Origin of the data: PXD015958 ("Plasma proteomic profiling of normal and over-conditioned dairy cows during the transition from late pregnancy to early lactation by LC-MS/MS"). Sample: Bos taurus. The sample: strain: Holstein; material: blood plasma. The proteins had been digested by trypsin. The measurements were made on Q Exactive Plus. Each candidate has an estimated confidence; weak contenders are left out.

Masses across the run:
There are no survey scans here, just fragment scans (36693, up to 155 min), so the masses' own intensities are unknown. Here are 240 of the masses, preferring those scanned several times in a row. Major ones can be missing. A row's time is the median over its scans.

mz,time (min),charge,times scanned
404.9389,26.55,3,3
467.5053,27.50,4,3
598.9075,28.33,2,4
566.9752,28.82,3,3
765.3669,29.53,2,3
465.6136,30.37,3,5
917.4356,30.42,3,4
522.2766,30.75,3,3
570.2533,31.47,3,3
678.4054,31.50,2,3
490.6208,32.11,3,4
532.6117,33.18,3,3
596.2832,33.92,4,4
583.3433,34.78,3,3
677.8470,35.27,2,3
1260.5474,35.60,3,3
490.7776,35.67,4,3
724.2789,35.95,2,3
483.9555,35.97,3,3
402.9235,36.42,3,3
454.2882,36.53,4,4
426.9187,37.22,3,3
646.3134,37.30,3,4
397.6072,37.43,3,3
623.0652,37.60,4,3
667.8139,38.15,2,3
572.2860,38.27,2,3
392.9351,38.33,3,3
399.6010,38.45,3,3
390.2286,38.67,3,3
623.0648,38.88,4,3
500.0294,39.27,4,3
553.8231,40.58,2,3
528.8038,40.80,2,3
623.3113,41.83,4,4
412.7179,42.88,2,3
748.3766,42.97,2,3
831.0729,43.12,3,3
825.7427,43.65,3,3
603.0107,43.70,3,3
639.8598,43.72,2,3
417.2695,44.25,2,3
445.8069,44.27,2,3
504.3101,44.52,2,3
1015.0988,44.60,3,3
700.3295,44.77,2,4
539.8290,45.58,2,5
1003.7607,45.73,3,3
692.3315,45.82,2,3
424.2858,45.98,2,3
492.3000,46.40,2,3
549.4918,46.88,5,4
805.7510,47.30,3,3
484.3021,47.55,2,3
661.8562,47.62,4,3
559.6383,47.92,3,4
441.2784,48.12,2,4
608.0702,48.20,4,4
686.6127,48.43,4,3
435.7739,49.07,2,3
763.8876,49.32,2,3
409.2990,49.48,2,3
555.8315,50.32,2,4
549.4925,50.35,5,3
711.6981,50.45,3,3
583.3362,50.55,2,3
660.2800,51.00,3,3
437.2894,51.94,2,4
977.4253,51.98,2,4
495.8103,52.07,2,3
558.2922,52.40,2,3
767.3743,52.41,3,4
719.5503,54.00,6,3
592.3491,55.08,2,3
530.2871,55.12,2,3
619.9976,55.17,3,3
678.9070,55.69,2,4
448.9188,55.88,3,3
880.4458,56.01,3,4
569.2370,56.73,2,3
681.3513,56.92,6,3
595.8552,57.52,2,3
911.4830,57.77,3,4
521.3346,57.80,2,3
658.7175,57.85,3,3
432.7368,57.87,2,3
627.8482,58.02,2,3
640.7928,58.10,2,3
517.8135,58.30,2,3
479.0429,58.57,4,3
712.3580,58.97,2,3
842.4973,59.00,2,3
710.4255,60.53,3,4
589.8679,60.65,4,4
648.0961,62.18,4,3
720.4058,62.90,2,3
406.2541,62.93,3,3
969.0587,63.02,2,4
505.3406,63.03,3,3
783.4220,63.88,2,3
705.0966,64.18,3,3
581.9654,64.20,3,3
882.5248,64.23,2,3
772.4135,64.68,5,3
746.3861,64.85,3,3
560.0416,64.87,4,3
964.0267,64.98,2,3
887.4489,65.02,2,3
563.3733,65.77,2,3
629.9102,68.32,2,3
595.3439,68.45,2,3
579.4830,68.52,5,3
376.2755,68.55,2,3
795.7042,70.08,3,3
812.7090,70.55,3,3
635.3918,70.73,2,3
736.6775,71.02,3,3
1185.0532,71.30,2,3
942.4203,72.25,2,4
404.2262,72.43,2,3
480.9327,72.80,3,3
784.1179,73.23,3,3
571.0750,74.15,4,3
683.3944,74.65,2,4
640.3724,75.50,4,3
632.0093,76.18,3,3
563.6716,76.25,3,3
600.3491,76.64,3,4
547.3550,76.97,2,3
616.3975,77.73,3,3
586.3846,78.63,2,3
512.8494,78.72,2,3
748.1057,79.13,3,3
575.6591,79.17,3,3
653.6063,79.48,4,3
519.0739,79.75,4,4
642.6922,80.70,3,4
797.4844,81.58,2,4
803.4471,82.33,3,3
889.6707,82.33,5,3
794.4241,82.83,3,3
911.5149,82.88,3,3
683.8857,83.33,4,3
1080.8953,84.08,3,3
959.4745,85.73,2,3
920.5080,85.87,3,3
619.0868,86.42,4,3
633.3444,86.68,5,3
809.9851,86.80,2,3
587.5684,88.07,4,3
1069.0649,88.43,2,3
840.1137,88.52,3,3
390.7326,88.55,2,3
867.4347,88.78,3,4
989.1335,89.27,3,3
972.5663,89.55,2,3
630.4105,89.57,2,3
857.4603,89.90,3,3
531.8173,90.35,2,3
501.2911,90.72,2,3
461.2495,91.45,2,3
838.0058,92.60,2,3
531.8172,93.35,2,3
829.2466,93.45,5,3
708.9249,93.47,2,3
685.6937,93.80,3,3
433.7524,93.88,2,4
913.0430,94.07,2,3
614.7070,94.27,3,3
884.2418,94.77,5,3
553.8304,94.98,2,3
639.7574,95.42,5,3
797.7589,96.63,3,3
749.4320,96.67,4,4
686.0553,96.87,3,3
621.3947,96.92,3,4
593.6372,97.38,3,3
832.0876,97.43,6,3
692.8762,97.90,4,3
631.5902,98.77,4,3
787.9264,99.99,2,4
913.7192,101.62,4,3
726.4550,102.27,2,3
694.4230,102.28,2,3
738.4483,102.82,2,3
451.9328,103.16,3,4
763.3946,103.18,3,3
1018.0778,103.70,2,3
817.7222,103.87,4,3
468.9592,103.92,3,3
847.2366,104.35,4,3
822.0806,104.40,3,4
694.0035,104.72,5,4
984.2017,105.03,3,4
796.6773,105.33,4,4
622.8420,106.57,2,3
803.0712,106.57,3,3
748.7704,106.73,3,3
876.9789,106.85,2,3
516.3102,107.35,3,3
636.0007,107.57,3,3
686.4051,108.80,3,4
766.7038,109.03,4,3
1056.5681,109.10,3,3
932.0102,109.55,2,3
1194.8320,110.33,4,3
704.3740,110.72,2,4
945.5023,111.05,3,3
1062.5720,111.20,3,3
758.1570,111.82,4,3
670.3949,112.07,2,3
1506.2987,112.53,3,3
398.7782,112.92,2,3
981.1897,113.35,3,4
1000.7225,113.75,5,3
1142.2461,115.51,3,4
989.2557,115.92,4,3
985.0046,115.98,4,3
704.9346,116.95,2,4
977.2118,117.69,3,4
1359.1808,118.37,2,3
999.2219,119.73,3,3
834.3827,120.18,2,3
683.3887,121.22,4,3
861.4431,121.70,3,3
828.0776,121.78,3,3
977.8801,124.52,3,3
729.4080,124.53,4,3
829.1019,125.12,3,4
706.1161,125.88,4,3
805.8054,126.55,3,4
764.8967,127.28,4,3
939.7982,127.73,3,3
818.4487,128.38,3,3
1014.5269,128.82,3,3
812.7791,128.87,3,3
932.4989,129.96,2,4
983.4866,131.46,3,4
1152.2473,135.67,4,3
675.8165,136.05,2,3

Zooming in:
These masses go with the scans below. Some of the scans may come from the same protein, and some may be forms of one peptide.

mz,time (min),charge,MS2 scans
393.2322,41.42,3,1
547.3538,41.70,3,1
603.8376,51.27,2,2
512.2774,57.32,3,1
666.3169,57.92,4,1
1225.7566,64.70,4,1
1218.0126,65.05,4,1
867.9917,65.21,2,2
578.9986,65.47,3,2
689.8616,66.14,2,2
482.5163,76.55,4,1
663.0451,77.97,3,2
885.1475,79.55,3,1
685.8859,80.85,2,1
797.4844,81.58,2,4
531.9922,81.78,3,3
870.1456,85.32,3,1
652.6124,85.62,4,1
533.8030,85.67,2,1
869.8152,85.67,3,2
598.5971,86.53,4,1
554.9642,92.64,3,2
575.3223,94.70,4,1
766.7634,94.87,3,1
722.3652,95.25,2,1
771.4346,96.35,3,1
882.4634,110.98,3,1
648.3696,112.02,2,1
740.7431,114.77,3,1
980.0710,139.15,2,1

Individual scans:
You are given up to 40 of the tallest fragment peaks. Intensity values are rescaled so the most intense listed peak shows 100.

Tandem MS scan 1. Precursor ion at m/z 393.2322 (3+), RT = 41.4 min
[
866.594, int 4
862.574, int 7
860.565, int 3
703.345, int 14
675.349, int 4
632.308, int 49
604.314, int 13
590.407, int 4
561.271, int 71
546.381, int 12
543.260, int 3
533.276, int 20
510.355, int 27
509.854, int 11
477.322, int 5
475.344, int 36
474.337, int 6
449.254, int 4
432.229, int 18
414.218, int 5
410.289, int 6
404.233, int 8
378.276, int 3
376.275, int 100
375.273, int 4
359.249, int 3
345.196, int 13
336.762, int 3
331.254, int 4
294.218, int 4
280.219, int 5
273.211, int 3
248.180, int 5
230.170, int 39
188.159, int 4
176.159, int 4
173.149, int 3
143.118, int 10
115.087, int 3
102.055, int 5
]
Best match: [+229.1629]-DSEAAVK[+229.1629] - near certain
Fragment ions:
- y1, 376.28
- b3, 561.27
- b4, 632.31
- tag ion, 230.17
- y2, 475.34
- a3, 533.28
- b2, 432.23
- b5, 703.35
- b1, 345.20
- a4, 604.31
- y3, 546.38
- a2, 404.23
- b2-H2O, 414.22
- immonium E, 102.06
- a5, 675.35
- b3-H2O, 543.26
- y1-NH3, 359.25

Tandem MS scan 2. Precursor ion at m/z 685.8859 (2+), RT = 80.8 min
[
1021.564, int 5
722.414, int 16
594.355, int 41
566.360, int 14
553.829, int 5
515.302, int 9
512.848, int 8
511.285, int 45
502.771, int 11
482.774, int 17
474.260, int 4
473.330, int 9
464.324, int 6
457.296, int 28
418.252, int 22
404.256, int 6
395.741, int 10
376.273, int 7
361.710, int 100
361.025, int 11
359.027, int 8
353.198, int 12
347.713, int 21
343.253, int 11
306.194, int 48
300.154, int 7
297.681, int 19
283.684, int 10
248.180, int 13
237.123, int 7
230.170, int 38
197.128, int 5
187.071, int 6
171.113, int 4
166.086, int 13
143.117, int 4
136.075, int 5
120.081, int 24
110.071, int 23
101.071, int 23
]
Best match: [+229.1629]-LNHQLEGLAF - near certain
Fragment ions:
- b7++, 511.29
- b3, 594.36
- tag ion, 230.17
- b2, 457.30
- immonium F, 120.08
- immonium H, 110.07
- immonium Q, 101.07
- b5++, 418.25
- b6++, 482.77
- b4, 722.41
- a3, 566.36
- y1, 166.09
- b7-NH3++, 502.77
- b1, 343.25
- int. LEG, 300.15
- y2, 237.12
- int. EG, 187.07
- b7, 1021.56
- int. GL, 171.11
- int. GL-CO, 143.12
- b6-NH3++, 474.26

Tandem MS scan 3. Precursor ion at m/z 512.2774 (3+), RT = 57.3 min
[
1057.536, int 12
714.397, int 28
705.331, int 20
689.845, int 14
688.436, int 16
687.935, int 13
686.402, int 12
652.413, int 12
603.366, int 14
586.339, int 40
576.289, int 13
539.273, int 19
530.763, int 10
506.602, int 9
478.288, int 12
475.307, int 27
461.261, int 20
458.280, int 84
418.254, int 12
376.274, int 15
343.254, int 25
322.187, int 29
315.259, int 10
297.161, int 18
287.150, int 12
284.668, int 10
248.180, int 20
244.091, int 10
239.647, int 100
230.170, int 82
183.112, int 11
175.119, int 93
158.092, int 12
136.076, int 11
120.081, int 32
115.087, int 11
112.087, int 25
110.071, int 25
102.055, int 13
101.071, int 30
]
Best match: [+229.1629]-LDQQVEDFRR - near certain
Fragment ions:
- y3++, 239.65
- y1, 175.12
- b2, 458.28
- tag ion, 230.17
- b3, 586.34
- immonium F, 120.08
- immonium Q, 101.07
- b4, 714.40
- b1, 343.25
- immonium R-NH3, 112.09
- y3-NH3, 461.26
- y5-NH3, 705.33
- y8++, 539.27
- y4++, 297.16
- y4-NH3, 576.29
- immonium E, 102.06
- b7, 1057.54
- y3, 478.29
- y1-NH3, 158.09
- a4, 686.40
- y8-NH3++, 530.76
- a1, 315.26
- int. DQ, 244.09
- precursor-NH3+++, 506.60

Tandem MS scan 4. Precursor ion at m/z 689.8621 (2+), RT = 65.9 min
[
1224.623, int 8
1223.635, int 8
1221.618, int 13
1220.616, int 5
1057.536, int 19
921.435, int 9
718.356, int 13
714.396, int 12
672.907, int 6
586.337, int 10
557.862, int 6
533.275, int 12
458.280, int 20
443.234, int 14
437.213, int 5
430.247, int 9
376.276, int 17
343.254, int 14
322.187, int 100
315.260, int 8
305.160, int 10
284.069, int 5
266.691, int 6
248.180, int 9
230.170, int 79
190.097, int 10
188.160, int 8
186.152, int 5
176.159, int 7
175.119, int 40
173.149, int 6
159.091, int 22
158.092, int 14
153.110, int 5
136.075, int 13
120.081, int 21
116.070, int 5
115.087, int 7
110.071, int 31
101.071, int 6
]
Against scan 3, the neutral mass is about 156.10 Da lighter. Shared peaks include that scan's b1, b2, b3, b4, b7 and y1. Moved by the same mass: scan 3's y3 to 322.19 (y2 here).
Best match: [+229.1629]-LDQQVEDFR - near certain
Fragment ions:
- y2, 322.19
- tag ion, 230.17
- y1, 175.12
- immonium F, 120.08
- b2, 458.28
- b7, 1057.54
- y1-NH3, 158.09
- b1, 343.25
- b4, 714.40
- b3, 586.34
- y2-NH3, 305.16
- y7, 921.44
- a1, 315.26
- immonium Q, 101.07
- y3, 437.21

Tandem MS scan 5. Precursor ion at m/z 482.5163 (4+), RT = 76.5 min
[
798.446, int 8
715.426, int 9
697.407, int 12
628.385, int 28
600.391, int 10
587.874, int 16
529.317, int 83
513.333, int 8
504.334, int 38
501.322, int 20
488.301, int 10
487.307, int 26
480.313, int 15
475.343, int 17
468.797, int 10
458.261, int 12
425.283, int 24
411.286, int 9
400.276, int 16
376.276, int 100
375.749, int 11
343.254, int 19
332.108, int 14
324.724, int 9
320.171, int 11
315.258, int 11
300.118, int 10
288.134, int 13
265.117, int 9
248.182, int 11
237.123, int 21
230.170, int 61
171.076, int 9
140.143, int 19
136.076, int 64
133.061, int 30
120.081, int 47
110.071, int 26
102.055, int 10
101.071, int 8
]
Best match: [+229.1629]-LGEVSTYTDDLQK[+229.1629] - near certain
Fragment ions:
- y1, 376.28
- b3, 529.32
- immonium Y, 136.08
- tag ion, 230.17
- y2, 504.33
- b4, 628.39
- y2-NH3, 487.31
- int. TY-CO, 237.12
- a3, 501.32
- b1, 343.25
- b2, 400.28
- int. TDD, 332.11
- b5-H2O, 697.41
- a1, 315.26
- immonium E, 102.06
- y3-NH3, 600.39
- int. TY, 265.12
- immonium Q, 101.07

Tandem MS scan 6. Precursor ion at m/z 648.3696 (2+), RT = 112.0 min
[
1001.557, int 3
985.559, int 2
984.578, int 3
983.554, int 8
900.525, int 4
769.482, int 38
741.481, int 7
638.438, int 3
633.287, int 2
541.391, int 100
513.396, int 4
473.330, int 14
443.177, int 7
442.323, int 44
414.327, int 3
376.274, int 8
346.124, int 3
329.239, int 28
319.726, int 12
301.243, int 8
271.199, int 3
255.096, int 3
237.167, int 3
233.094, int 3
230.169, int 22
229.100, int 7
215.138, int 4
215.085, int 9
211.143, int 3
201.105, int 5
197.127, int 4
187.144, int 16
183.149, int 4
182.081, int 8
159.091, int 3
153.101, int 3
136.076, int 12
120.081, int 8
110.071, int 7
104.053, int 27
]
Best match: [+229.1629]-VIVPMMTLY - near certain
Fragment ions:
- b3, 541.39
- b2, 442.32
- b5, 769.48
- b1, 329.24
- immonium M, 104.05
- tag ion, 230.17
- int. TL-CO, 187.14
- immonium Y, 136.08
- int. MT-H2O, 215.09
- a1, 301.24
- y1, 182.08
- b7-H2O, 983.55
- int. PM, 229.10
- int. PM-CO, 201.11
- a3, 513.40
- int. TL, 215.14
- int. VP, 197.13
- b6, 900.53
- a2, 414.33
- b4, 638.44
- int. MT, 233.09

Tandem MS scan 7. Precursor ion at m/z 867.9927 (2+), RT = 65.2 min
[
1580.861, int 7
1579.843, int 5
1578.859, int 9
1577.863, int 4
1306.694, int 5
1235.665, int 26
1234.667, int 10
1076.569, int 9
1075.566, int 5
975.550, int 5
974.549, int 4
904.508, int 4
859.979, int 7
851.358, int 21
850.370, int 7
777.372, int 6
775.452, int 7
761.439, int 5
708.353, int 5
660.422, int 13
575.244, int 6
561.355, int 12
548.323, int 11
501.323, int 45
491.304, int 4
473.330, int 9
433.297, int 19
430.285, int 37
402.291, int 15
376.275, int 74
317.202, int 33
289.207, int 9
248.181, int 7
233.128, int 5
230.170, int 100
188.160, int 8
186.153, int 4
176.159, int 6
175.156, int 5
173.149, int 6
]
Best match: [+229.1629]-SLAPYAQDVQGK[+229.1629] - near certain
Fragment ions:
- tag ion, 230.17
- y1, 376.28
- b3, 501.32
- b2, 430.29
- b1, 317.20
- y2, 433.30
- a2, 402.29
- y4, 660.42
- y3, 561.36
- y9, 1234.67
- a1, 289.21
- a3, 473.33
- y5, 775.45
- int. PYAQD, 575.24
- b8, 1075.57
- b5, 761.44
- y7, 974.55

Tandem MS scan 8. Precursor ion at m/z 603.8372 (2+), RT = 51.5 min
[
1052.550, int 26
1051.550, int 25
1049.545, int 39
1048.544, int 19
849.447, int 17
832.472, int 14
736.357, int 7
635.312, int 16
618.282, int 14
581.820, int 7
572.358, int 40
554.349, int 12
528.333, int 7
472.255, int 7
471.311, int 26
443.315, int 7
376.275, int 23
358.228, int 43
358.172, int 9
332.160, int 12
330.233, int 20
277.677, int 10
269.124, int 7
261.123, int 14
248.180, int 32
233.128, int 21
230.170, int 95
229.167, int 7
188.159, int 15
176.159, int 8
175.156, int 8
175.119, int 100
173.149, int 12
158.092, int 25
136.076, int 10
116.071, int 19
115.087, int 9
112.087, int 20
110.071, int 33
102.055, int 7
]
Best match: [+229.1629]-QLTPYAER - near certain
Fragment ions:
- y1, 175.12
- tag ion, 230.17
- b1, 358.23
- b3, 572.36
- b2, 471.31
- y1-NH3, 158.09
- a1, 330.23
- immonium R-NH3, 112.09
- y7, 849.45
- y5, 635.31
- b5, 832.47
- y4-NH3++, 261.12
- y5-NH3, 618.28
- int. PYA, 332.16
- b3-H2O, 554.35
- immonium Y, 136.08
- y3-NH3, 358.17
- a2, 443.32
- y6, 736.36
- immonium E, 102.06

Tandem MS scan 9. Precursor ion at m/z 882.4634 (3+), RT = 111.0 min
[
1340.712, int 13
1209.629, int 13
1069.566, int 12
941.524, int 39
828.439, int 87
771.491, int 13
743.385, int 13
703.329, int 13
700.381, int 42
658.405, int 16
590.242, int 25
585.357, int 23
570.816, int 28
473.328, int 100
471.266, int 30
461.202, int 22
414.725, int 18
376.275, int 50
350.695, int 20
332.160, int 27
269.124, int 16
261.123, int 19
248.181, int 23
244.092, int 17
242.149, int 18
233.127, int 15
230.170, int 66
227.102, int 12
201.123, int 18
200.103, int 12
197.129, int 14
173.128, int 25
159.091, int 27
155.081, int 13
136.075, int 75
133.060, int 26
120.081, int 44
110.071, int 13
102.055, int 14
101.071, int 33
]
Best match: [+229.1629]-QNLDQLQASLAPYAEELQATVN - very likely
Fragment ions:
- b5, 828.44
- immonium Y, 136.08
- tag ion, 230.17
- b4, 700.38
- b6, 941.52
- immonium Q, 101.07
- int. APY, 332.16
- y1, 133.06
- int. PYAEE, 590.24
- b3, 585.36
- int. PYAE, 461.20
- immonium E, 102.06
- int. PYAEEL, 703.33
- b9-H2O, 1209.63

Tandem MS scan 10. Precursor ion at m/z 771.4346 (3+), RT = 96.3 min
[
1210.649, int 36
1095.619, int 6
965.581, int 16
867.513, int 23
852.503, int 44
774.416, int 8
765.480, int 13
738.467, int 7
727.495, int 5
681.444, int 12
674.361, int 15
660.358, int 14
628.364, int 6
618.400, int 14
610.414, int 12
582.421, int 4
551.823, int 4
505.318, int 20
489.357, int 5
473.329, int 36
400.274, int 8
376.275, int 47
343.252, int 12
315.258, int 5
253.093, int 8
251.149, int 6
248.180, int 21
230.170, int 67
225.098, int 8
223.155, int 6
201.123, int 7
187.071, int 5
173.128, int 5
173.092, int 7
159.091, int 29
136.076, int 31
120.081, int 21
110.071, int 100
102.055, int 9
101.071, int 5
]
Best match: unidentified

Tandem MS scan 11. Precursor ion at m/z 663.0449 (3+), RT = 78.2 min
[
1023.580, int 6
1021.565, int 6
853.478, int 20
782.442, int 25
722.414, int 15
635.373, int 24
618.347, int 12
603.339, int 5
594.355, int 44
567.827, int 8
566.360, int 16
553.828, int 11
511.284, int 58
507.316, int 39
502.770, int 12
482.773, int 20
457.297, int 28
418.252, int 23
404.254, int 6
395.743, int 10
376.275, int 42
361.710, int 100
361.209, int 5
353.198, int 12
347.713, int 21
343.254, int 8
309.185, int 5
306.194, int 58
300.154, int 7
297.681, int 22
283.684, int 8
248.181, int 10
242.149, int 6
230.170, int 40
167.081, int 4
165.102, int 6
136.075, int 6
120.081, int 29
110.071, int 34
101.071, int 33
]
Against scan 2, the neutral mass is about 616.36 Da heavier. Recurring here: scan 2's b1, b2, b3, b4, b5++, b6++, b7 and b7++. Shifted by that mass: scan 2's y1 to 782.44 (y4 here), y2 to 853.48 (y5 here).
Best match: [+229.1629]-LNHQLEGLAFQMK[+229.1629] - near certain
Fragment ions:
- b4++, 361.71
- b7++, 511.28
- b3, 594.36
- y1, 376.28
- tag ion, 230.17
- y2, 507.32
- immonium H, 110.07
- immonium Q, 101.07
- immonium F, 120.08
- b2, 457.30
- y4, 782.44
- y3, 635.37
- b5++, 418.25
- b3++, 297.68
- y5, 853.48
- b6++, 482.77
- a3, 566.36
- b4, 722.41
- b7-NH3++, 502.77
- y3-NH3, 618.35
- b4-NH3++, 353.20
- b1, 343.25
- b8++, 567.83
- int. LEG, 300.15
- b7, 1021.57
- y7, 1023.58
- int. QL, 242.15
- b9++, 603.34

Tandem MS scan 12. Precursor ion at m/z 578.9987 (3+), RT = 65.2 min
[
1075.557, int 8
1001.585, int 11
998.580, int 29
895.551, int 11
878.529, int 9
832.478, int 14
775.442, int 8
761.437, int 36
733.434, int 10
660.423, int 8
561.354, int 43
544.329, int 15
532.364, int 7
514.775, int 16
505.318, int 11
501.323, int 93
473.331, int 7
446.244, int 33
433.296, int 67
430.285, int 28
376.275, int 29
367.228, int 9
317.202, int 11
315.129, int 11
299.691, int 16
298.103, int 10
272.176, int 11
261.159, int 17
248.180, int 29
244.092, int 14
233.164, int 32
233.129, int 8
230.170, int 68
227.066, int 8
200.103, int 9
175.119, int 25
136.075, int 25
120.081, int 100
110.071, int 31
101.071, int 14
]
The same neutral mass as scan 7, at another charge and at about the same time. Recurring here: scan 7's b2, b3, b5, b8, y1, y2, y3 and y4.
Best match: [+229.1629]-SLAPYAQDVQGK[+229.1629] - near certain
Fragment ions:
- b3, 501.32
- tag ion, 230.17
- y2, 433.30
- y3, 561.35
- b5, 761.44
- y1, 376.28
- b2, 430.29
- immonium Y, 136.08
- y3-NH3, 544.33
- immonium Q, 101.07
- b6, 832.48
- int. QD, 244.09
- b1, 317.20
- int. AQD, 315.13
- int. AQ, 200.10
- y4, 660.42
- b8, 1075.56
- a3, 473.33

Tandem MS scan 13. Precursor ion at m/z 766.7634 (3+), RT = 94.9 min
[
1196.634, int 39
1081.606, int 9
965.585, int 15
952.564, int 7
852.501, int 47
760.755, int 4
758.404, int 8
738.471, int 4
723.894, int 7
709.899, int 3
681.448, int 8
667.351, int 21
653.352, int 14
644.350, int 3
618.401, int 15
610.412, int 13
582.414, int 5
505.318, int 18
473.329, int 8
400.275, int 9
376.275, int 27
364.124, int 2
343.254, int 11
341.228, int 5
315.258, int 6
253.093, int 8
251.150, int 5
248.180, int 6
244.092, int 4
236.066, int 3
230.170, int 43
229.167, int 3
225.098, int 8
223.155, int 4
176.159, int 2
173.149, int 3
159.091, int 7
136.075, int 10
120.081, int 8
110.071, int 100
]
Best match: [+229.1629]-LGPLAGDVEDHLSFLEK[+229.1629] - near certain
Fragment ions:
- immonium H, 110.07
- y5, 852.50
- tag ion, 230.17
- b10, 1196.63
- y1, 376.28
- b11++, 667.35
- y2, 505.32
- y3, 618.40
- y6, 965.59
- b4, 610.41
- b1, 343.25
- b9, 1081.61
- b2, 400.28
- int. DH-CO, 225.10
- b13-H2O++, 758.40
- b5, 681.45
- int. DH, 253.09
- immonium F, 120.08
- b12++, 723.89
- b8, 952.56
- a1, 315.26
- int. HL, 251.15
- a4, 582.41
- int. AGD, 244.09
- int. HL-CO, 223.16
- b6, 738.47
- precursor-H2O+++, 760.76

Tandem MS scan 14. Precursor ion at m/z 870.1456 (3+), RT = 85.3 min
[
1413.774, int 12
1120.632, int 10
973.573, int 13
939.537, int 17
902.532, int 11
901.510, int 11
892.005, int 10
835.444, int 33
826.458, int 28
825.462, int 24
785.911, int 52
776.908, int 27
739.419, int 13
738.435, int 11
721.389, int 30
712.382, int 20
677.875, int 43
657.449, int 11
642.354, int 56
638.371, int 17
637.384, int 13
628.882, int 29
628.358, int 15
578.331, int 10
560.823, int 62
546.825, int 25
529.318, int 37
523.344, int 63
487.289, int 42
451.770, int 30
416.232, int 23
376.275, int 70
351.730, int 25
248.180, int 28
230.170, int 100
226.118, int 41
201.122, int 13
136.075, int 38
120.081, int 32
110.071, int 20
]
Best match: [+229.1629]-K[+229.1629]DAEAFYASEVLSTN[+0.9840]FK[+229.1629] - very likely or [+229.1629]-K[+229.1629]DAEAFYASEVLSTNFK[+229.1629] selected as M+1 - long shot
Fragment ions (best match):
- tag ion, 230.17
- y1, 376.28
- y2, 523.34
- b6++, 560.82
- b7++, 642.35
- b10++, 785.91
- b8++, 677.88
- b5++, 487.29
- immonium Y, 136.08
- b11++, 835.44
- immonium F, 120.08
- b4++, 451.77
- b9++, 721.39
- y5, 826.46
- b10-H2O++, 776.91
- b2++, 351.73
- b9-H2O++, 712.38
- y6, 939.54
- y3, 638.37
- b5, 973.57
- y4, 739.42
- int. LS, 201.12
- b4, 902.53
- b6, 1120.63

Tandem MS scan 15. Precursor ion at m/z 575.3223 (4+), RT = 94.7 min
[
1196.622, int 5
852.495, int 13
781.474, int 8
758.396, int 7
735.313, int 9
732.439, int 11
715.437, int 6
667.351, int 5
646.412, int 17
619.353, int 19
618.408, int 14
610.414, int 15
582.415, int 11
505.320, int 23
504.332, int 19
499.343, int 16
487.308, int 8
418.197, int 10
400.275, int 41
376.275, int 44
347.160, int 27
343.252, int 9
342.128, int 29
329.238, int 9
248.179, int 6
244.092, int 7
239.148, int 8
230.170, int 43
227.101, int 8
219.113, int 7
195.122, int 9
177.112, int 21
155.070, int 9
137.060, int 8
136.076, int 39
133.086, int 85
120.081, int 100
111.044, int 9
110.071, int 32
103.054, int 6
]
The same neutral mass as scan 13, in a different charge state and at about the same time. Shared peaks include that scan's b2, b4, b10, b11++, y1, y2, y3 and y5.
Best match: [+229.1629]-LGPLAGDVEDHLSFLEK[+229.1629] - near certain
Fragment ions:
- immonium F, 120.08
- y1, 376.28
- tag ion, 230.17
- b2, 400.28
- immonium H, 110.07
- y2, 505.32
- b4, 610.41
- y3, 618.41
- y5, 852.50
- a4, 582.42
- b1, 343.25
- y2-H2O, 487.31
- int. AGD, 244.09
- b13-H2O++, 758.40
- b11++, 667.35
- b10, 1196.62

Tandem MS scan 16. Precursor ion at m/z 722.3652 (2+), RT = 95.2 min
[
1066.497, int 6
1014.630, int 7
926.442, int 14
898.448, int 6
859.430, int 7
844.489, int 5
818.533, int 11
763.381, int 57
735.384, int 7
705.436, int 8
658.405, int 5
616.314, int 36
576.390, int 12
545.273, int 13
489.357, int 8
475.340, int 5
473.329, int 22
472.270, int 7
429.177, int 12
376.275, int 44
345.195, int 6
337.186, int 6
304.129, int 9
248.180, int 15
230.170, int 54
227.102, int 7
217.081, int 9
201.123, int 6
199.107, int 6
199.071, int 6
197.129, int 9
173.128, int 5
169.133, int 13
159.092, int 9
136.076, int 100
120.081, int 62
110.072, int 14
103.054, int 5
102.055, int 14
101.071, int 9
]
Best match: [+229.1629]-DAEAFYASEVL - near certain
Fragment ions:
- immonium Y, 136.08
- immonium F, 120.08
- b5, 763.38
- tag ion, 230.17
- b4, 616.31
- b6, 926.44
- immonium E, 102.06
- b3, 545.27
- int. SE, 217.08
- a5, 735.38
- int. SE-H2O, 199.07
- a6, 898.45
- b8-H2O, 1066.50
- b1, 345.20

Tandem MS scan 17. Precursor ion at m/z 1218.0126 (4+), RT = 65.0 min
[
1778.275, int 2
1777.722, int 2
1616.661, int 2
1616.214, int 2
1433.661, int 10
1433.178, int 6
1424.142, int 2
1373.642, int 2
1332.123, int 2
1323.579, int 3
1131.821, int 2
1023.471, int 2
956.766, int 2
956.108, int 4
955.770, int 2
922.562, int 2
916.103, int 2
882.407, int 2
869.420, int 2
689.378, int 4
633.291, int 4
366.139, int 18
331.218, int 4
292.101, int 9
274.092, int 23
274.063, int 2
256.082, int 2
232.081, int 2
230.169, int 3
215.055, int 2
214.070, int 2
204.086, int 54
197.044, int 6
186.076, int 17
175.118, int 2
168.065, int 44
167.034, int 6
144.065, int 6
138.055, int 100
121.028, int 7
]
Best match: [+229.1629]-TPFNPN[+2204.7724]HTYESEFHVSQNER selected as M+2 - very likely
Fragment ions:
- oxonium HexNAc fragment, 138.06
- oxonium HexNAc, 204.09
- oxonium HexNAc-2H2O, 168.07
- oxonium NeuAc-H2O, 274.09
- oxonium HexHexNAc, 366.14
- oxonium HexNAc-H2O, 186.08
- oxonium NeuAc, 292.10
- Y1++, 1433.18
- oxonium HexNAc fragment, 144.07
- Y1+++ 13C, 956.11
- b1, 331.22
- y5, 633.29
- b4, 689.38
- tag ion, 230.17
- Y1+++, 955.77
- Y2+++, 1023.47
- y7, 869.42
- y1, 175.12

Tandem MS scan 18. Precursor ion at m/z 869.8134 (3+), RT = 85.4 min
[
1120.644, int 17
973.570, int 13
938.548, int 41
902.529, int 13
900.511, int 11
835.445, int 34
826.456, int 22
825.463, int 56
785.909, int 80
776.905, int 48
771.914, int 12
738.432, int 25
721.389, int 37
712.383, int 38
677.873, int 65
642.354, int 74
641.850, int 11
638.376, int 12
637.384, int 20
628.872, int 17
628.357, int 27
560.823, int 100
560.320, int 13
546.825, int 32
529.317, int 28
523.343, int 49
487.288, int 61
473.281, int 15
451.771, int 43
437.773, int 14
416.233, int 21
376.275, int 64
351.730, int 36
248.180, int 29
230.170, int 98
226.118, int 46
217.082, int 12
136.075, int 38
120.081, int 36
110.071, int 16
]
Compared with scan 14, the neutral mass is about 1.00 Da lighter. Shared peaks include scan 14's b6++, b7++, b8++, b9++, b10++, b11++, y1 and y2. Shifted by that mass: that scan's y3 to 637.38, y4 to 738.43, y5 to 825.46, y6 to 938.55.
Best match: [+229.1629]-K[+229.1629]DAEAFYASEVLSTNFK[+229.1629] - near certain
Fragment ions:
- b6++, 560.82
- tag ion, 230.17
- b10++, 785.91
- b7++, 642.35
- b8++, 677.87
- y1, 376.28
- b5++, 487.29
- y5, 825.46
- y2, 523.34
- b10-H2O++, 776.91
- b4++, 451.77
- y6, 938.55
- immonium Y, 136.08
- b9-H2O++, 712.38
- b9++, 721.39
- b2++, 351.73
- immonium F, 120.08
- b11++, 835.45
- y4, 738.43
- y3, 637.38
- b6, 1120.64
- b5, 973.57
- b4, 902.53
- int. SE, 217.08

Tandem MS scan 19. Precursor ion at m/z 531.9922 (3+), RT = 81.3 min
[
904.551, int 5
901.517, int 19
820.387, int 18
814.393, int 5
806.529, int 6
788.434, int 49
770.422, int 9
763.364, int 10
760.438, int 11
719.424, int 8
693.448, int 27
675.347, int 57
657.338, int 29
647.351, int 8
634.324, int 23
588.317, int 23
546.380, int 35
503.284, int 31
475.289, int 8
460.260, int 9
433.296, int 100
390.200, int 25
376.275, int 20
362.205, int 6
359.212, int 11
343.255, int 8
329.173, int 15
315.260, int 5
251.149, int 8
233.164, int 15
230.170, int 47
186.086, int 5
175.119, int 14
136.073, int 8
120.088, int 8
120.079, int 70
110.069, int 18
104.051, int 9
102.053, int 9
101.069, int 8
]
Best match: [+229.1629]-ETQSIIFLGK[+229.1629] - near certain
Fragment ions:
- y2, 433.30
- immonium F, 120.08
- b4, 675.35
- b5, 788.43
- tag ion, 230.17
- y3, 546.38
- b4-H2O, 657.34
- y4, 693.45
- b3, 588.32
- y1, 376.28
- b6, 901.52
- a5, 760.44
- b1, 359.21
- b5-H2O, 770.42
- b2, 460.26
- immonium E, 102.05
- immonium Q, 101.07
- a4, 647.35
- y5, 806.53

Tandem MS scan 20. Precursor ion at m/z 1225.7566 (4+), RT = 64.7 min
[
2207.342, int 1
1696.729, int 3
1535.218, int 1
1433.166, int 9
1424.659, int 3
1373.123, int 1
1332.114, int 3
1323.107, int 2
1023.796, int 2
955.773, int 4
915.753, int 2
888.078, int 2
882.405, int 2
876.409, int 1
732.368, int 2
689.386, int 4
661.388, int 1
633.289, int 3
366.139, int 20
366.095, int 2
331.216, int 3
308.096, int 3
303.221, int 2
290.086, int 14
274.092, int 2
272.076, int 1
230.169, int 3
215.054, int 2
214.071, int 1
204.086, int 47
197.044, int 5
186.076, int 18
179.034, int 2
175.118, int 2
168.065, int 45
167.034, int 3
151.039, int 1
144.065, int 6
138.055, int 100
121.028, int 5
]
Best match: [+229.1629]-TPFNPN[+2236.7623]HTYESEFHVSQNER selected as M+1 - very likely
Fragment ions:
- oxonium HexNAc fragment, 138.06
- oxonium HexNAc, 204.09
- oxonium HexNAc-2H2O, 168.07
- oxonium HexHexNAc, 366.14
- oxonium HexNAc-H2O, 186.08
- oxonium NeuGc-H2O, 290.09
- Y1++, 1433.17
- oxonium HexNAc fragment, 144.07
- b4, 689.39
- Y1+++, 955.77
- b1, 331.22
- oxonium NeuGc, 308.10
- y5, 633.29
- Y4++, 1696.73
- tag ion, 230.17
- y6, 732.37
- y1, 175.12
- Y0+++, 888.08
- a1, 303.22
- a4, 661.39

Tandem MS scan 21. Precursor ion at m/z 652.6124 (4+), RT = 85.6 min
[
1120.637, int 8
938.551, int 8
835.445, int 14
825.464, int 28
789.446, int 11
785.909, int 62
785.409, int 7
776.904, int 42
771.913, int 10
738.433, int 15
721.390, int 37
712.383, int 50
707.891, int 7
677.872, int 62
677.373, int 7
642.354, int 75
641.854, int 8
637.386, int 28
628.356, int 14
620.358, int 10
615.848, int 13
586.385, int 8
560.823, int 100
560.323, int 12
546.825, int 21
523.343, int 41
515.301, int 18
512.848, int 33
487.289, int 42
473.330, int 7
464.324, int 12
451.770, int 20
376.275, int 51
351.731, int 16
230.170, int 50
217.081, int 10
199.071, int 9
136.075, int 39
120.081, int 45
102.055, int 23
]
Same neutral mass as scan 18, at another charge and at about the same time. The peaks in common include scan 18's b10++, b11++, y1, y2, y3, y4, y5 and y6.
Best match: [+229.1629]-K[+229.1629]DAEAFYASEVLSTNFK[+229.1629] - near certain
Fragment ions:
- b6++, 560.82
- b7++, 642.35
- b10++, 785.91
- b8++, 677.87
- y1, 376.28
- b9-H2O++, 712.38
- tag ion, 230.17
- immonium F, 120.08
- b10-H2O++, 776.90
- b5++, 487.29
- y2, 523.34
- immonium Y, 136.08
- b9++, 721.39
- y3, 637.39
- y5, 825.46
- immonium E, 102.06
- b4++, 451.77
- b2++, 351.73
- y4, 738.43
- b11++, 835.45
- y3-NH3, 620.36
- int. SE, 217.08
- int. SE-H2O, 199.07
- b6, 1120.64
- y6, 938.55

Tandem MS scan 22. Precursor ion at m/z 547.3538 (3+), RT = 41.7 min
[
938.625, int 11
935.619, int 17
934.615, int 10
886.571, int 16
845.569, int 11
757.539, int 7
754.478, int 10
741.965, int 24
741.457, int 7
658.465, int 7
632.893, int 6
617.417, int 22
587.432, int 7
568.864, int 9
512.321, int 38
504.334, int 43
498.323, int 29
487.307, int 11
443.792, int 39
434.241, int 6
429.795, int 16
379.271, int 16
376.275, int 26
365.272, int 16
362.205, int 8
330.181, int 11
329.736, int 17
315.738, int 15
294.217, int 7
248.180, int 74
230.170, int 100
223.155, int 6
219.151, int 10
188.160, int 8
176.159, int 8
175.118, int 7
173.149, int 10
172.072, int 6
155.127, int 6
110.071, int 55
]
Best match: [+229.1629]-K[+229.1629]AVEHIQK[+229.1629] - near certain
Fragment ions:
- tag ion, 230.17
- immonium H, 110.07
- y2, 504.33
- b4++, 443.79
- b5++, 512.32
- y1, 376.28
- y3, 617.42
- b2++, 329.74
- b4, 886.57
- b3++, 379.27
- y2-NH3, 487.31
- y4, 754.48
- b6++, 568.86
- b1++, 294.22
- b2, 658.47
- b1, 587.43
- b3, 757.54
- b7++, 632.89

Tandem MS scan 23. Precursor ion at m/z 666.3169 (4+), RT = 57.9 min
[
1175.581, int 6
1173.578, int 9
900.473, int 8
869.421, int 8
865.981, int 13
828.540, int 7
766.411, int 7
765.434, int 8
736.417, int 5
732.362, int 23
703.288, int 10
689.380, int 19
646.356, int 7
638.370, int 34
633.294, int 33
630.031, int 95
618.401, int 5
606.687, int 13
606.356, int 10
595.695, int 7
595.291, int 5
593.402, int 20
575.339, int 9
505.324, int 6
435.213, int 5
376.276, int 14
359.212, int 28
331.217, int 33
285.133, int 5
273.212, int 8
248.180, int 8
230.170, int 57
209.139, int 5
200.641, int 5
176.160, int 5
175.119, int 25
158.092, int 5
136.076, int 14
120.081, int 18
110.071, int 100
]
Best match: [+229.1629]-TPFNPNHTYESEFHVSQNER - very likely
Fragment ions:
- immonium H, 110.07
- tag ion, 230.17
- b1, 331.22
- y5, 633.29
- y1, 175.12
- y6, 732.36
- b4, 689.38
- immonium F, 120.08
- immonium Y, 136.08
- b3, 575.34
- y7, 869.42
- b6, 900.47
- y7++, 435.21
- y1-NH3, 158.09
- int. FH, 285.13

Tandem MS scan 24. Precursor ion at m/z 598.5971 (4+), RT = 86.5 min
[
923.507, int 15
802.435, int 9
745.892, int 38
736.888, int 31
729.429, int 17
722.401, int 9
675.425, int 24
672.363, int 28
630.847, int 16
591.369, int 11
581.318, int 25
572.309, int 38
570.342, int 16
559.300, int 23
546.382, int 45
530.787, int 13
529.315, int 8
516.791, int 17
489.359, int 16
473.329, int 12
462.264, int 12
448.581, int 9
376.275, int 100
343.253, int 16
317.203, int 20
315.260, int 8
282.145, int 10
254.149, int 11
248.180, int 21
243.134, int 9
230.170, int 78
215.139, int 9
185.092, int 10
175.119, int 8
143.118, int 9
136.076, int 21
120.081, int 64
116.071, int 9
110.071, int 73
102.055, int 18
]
Best match: [+229.1629]-LSLGAHDHTVTEILEGLK[+229.1629] - near certain
Fragment ions:
- y1, 376.28
- tag ion, 230.17
- immonium H, 110.07
- y3, 546.38
- b12++, 745.89
- b9-H2O++, 572.31
- b12-H2O++, 736.89
- b11-H2O++, 672.36
- b9++, 581.32
- y4, 675.43
- immonium E, 102.06
- y2, 489.36
- b10++, 630.85
- b1, 343.25
- b7, 923.51
- b8++, 530.79
- b7++, 462.26
- b13++, 802.44
- int. EI-CO, 215.14
- int. EI, 243.13
- a1, 315.26

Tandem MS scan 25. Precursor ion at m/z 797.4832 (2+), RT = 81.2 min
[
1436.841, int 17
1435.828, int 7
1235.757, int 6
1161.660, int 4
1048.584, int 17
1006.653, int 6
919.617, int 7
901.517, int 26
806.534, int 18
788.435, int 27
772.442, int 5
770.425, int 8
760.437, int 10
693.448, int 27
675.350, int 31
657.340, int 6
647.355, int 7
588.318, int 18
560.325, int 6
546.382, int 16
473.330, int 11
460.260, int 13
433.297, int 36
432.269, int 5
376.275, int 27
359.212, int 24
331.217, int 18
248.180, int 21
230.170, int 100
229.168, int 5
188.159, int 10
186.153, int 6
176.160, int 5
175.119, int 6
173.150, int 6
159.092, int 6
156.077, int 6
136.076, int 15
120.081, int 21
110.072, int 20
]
The same neutral mass as scan 19, at another charge and at about the same time. Shared peaks include that scan's b4, b5, b6, y1, y2, y3, y4 and y5.
Best match: [+229.1629]-ETQSIIFLGK[+229.1629] - near certain
Fragment ions:
- tag ion, 230.17
- y2, 433.30
- b4, 675.35
- y1, 376.28
- b5, 788.44
- y4, 693.45
- b6, 901.52
- b1, 359.21
- immonium F, 120.08
- y5, 806.53
- b3, 588.32
- a1, 331.22
- b7, 1048.58
- y3, 546.38
- b2, 460.26
- a5, 760.44
- b5-H2O, 770.43
- a4, 647.36
- y6, 919.62
- b4-H2O, 657.34
- a3, 560.33
- y9, 1235.76
- y7, 1006.65
- a2, 432.27
- b8, 1161.66

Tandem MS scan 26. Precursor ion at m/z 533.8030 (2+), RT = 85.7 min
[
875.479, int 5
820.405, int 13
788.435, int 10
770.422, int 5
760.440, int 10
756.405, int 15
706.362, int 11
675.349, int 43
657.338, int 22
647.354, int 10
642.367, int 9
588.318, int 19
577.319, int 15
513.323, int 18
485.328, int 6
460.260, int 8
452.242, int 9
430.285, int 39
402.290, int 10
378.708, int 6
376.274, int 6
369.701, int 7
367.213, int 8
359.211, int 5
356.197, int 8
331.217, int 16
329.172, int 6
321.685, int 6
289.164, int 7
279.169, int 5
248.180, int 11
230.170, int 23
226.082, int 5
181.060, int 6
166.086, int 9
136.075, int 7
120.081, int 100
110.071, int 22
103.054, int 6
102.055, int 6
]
Against scan 25, this peptide measures about 527.36 Da lighter. Shared peaks include scan 25's b1, b2, b3, b4 and b5. Shifted by that mass: that scan's y4 to 166.09 (y1 here), y5 to 279.17 (y2 here).
Best match: [+229.1629]-ETQSIIF - near certain
Fragment ions:
- immonium F, 120.08
- b4, 675.35
- tag ion, 230.17
- b4-H2O, 657.34
- b3, 588.32
- a1, 331.22
- b5, 788.44
- a4, 647.35
- a5, 760.44
- y1, 166.09
- b2, 460.26
- immonium E, 102.06
- y2, 279.17
- b1, 359.21
- b5-H2O, 770.42

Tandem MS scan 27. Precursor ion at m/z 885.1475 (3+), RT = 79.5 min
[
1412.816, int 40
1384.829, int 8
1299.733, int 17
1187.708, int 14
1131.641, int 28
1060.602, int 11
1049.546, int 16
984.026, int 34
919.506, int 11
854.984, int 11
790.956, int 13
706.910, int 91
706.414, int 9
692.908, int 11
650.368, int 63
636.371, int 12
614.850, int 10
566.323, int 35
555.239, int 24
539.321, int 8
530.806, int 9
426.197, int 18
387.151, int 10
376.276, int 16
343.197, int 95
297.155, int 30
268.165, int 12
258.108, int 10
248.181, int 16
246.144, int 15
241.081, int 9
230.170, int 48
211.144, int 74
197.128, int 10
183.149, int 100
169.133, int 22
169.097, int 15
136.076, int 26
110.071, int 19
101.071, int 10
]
Best match: [+229.1629]-EK[+229.1629]ESQAPALPAQEEM[+15.9949]PVPLGG selected as M+1 - toss-up or [+229.1629]-EK[+229.1629]ESQAPALPAQEEMP[+15.9949]VPLGG selected as M+1 - long shot
Fragment ions (best match):
- int. LP-CO, 183.15
- y4, 343.20
- b9++, 706.91
- int. LP, 211.14
- b8++, 650.37
- tag ion, 230.17
- b9, 1412.82
- b6++, 566.32
- b14++, 984.03
- int. QAP, 297.16
- b6, 1131.64
- int. PAQEE, 555.24
- int. PV-CO, 169.13
- int. PAQE, 426.20
- b8, 1299.73
- int. AP, 169.10
- y3, 246.14
- b11++, 790.96
- int. PLG, 268.17
- b12++, 854.98
- b13++, 919.51
- b5, 1060.60
- b7++, 614.85
- int. QEE, 387.15
- int. QE, 258.11
- int. PV, 197.13
- immonium Q, 101.07
- b5++, 530.81
- y6, 539.32

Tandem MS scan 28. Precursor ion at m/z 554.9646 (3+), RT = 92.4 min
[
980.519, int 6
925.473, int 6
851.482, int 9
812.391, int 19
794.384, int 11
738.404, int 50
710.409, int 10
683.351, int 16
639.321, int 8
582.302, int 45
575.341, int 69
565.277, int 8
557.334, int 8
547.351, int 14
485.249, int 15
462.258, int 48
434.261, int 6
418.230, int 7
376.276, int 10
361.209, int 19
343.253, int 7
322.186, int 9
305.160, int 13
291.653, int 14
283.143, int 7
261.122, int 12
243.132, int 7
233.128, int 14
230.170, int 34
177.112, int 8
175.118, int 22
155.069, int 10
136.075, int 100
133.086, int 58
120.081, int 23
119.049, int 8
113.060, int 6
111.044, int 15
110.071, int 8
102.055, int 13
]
Best match: [+229.1629]-MTLYLETPYFR - near certain
Fragment ions:
- immonium Y, 136.08
- b3, 575.34
- b4, 738.40
- b2, 462.26
- y4, 582.30
- tag ion, 230.17
- immonium F, 120.08
- y1, 175.12
- b1, 361.21
- y6, 812.39
- y5, 683.35
- y3, 485.25
- int. PY-CO, 233.13
- y4++, 291.65
- a3, 547.35
- immonium E, 102.06
- y2-NH3, 305.16
- int. PY, 261.12
- y6-H2O, 794.38
- a4, 710.41
- b5, 851.48
- y2, 322.19
- b3-H2O, 557.33
- y4-NH3, 565.28
- y3++, 243.13
- y4-NH3++, 283.14
- y7, 925.47
- a2, 434.26
- b6, 980.52

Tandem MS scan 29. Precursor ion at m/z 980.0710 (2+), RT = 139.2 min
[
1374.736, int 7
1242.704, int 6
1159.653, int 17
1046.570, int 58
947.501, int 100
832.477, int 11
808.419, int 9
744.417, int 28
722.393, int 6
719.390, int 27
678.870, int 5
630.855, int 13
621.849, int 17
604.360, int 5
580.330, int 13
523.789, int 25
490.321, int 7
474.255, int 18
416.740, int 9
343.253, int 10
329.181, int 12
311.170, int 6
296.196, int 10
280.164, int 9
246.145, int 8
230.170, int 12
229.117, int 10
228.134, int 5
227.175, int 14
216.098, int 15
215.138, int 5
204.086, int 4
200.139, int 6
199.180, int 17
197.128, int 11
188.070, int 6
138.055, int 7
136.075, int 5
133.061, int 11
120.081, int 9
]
Best match: [+229.1629]-LFNDLDVLTNLILLN - near certain
Fragment ions:
- b6, 947.50
- b7, 1046.57
- b4, 719.39
- int. LI-CO, 199.18
- b8, 1159.65
- int. TN, 216.10
- int. LI, 227.18
- int. LTN, 329.18
- tag ion, 230.17
- y1, 133.06
- b5, 832.48
- int. LT-H2O, 197.13
- b1, 343.25
- y2-NH3, 229.12
- immonium F, 120.08
- y2, 246.15
- b10, 1374.74
- b2, 490.32
- int. LTN-H2O, 311.17
- y2-H2O, 228.13
- int. LT, 215.14
- b3, 604.36

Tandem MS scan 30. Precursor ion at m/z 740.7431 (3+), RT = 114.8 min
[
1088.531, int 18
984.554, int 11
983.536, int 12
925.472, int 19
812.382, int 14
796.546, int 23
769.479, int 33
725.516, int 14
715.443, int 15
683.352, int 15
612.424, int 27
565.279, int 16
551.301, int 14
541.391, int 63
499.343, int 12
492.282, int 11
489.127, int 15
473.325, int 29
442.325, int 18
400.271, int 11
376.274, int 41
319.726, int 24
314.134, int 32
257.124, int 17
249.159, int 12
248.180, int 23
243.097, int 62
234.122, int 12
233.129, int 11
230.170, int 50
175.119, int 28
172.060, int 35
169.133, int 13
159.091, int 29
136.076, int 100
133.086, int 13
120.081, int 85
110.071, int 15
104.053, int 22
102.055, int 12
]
Best match: [+229.1629]-VIVPMM[+15.9949]TLYLETPYFR selected as M+2 - very likely
Fragment ions:
- immonium Y, 136.08
- immonium F, 120.08
- b3, 541.39
- tag ion, 230.17
- b5, 769.48
- y1, 175.12
- immonium M, 104.05
- y7, 925.47
- b2, 442.33
- y8, 1088.53
- y4-NH3, 565.28
- y5, 683.35
- y6, 812.38
- immonium E, 102.06

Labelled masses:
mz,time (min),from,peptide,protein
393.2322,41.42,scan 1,[+229.1629]-DSEAAVK[+229.1629],SERPINA3-7
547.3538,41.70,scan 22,[+229.1629]-K[+229.1629]AVEHIQK[+229.1629],APOA4
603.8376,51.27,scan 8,[+229.1629]-QLTPYAER,a variant or close relative of APOA4
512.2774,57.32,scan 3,[+229.1629]-LDQQVEDFRR,APOA4
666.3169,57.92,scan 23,[+229.1629]-TPFNPNHTYESEFHVSQNER,SERPINA3-7
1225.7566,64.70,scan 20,[+229.1629]-TPFNPN[+2236.7623]HTYESEFHVSQNER selected as M+1,SERPINA3-7
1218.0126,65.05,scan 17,[+229.1629]-TPFNPN[+2204.7724]HTYESEFHVSQNER selected as M+2,SERPINA3-7
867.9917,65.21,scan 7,[+229.1629]-SLAPYAQDVQGK[+229.1629],APOA4
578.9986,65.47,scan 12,[+229.1629]-SLAPYAQDVQGK[+229.1629],APOA4
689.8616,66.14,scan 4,[+229.1629]-LDQQVEDFR,APOA4
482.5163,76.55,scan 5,[+229.1629]-LGEVSTYTDDLQK[+229.1629],APOA4
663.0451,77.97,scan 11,[+229.1629]-LNHQLEGLAFQMK[+229.1629],APOA4
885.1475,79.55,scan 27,[+229.1629]-EK[+229.1629]ESQAPALPAQEEM[+15.9949]PVPLGG selected as M+1 (site uncertain),APOA4
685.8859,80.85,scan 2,[+229.1629]-LNHQLEGLAF,APOA4
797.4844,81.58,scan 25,[+229.1629]-ETQSIIFLGK[+229.1629],a variant or close relative of SERPINA3-7
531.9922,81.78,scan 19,[+229.1629]-ETQSIIFLGK[+229.1629],a variant or close relative of SERPINA3-7
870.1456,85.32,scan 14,[+229.1629]-K[+229.1629]DAEAFYASEVLSTN[+0.9840]FK[+229.1629],SERPINA3-7
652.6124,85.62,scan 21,[+229.1629]-K[+229.1629]DAEAFYASEVLSTNFK[+229.1629],SERPINA3-7
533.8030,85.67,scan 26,[+229.1629]-ETQSIIF,SERPINA3-7
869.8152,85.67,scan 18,[+229.1629]-K[+229.1629]DAEAFYASEVLSTNFK[+229.1629],SERPINA3-7
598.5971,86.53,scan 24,[+229.1629]-LSLGAHDHTVTEILEGLK[+229.1629],SERPINA3-7
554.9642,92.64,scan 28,[+229.1629]-MTLYLETPYFR,SERPINA3-7
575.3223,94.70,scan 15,[+229.1629]-LGPLAGDVEDHLSFLEK[+229.1629],APOA4
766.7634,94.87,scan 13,[+229.1629]-LGPLAGDVEDHLSFLEK[+229.1629],APOA4
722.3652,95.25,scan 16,[+229.1629]-DAEAFYASEVL,SERPINA3-7
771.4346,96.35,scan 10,no label,-
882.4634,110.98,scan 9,[+229.1629]-QNLDQLQASLAPYAEELQATVN,APOA4
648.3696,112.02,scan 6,[+229.1629]-VIVPMMTLY,SERPINA3-7
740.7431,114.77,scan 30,[+229.1629]-VIVPMM[+15.9949]TLYLETPYFR selected as M+2,SERPINA3-7
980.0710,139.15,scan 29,[+229.1629]-LFNDLDVLTNLILLN,SERPINA3-7

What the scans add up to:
- Scans 1, 6, 14, 16, 17, 18, 19, 20, 21, 23, 24, 25, 26, 28, 29 and 30: 11 peptides of Serpin A3-7 (SERPINA3-7, A2I7N3) or of its close relatives.
- Scans 2, 3, 4, 5, 7, 8, 9, 11, 12, 13, 15, 22 and 27: 11 peptides of Apolipoprotein A-IV (APOA4, Q32PJ2) or of its close relatives.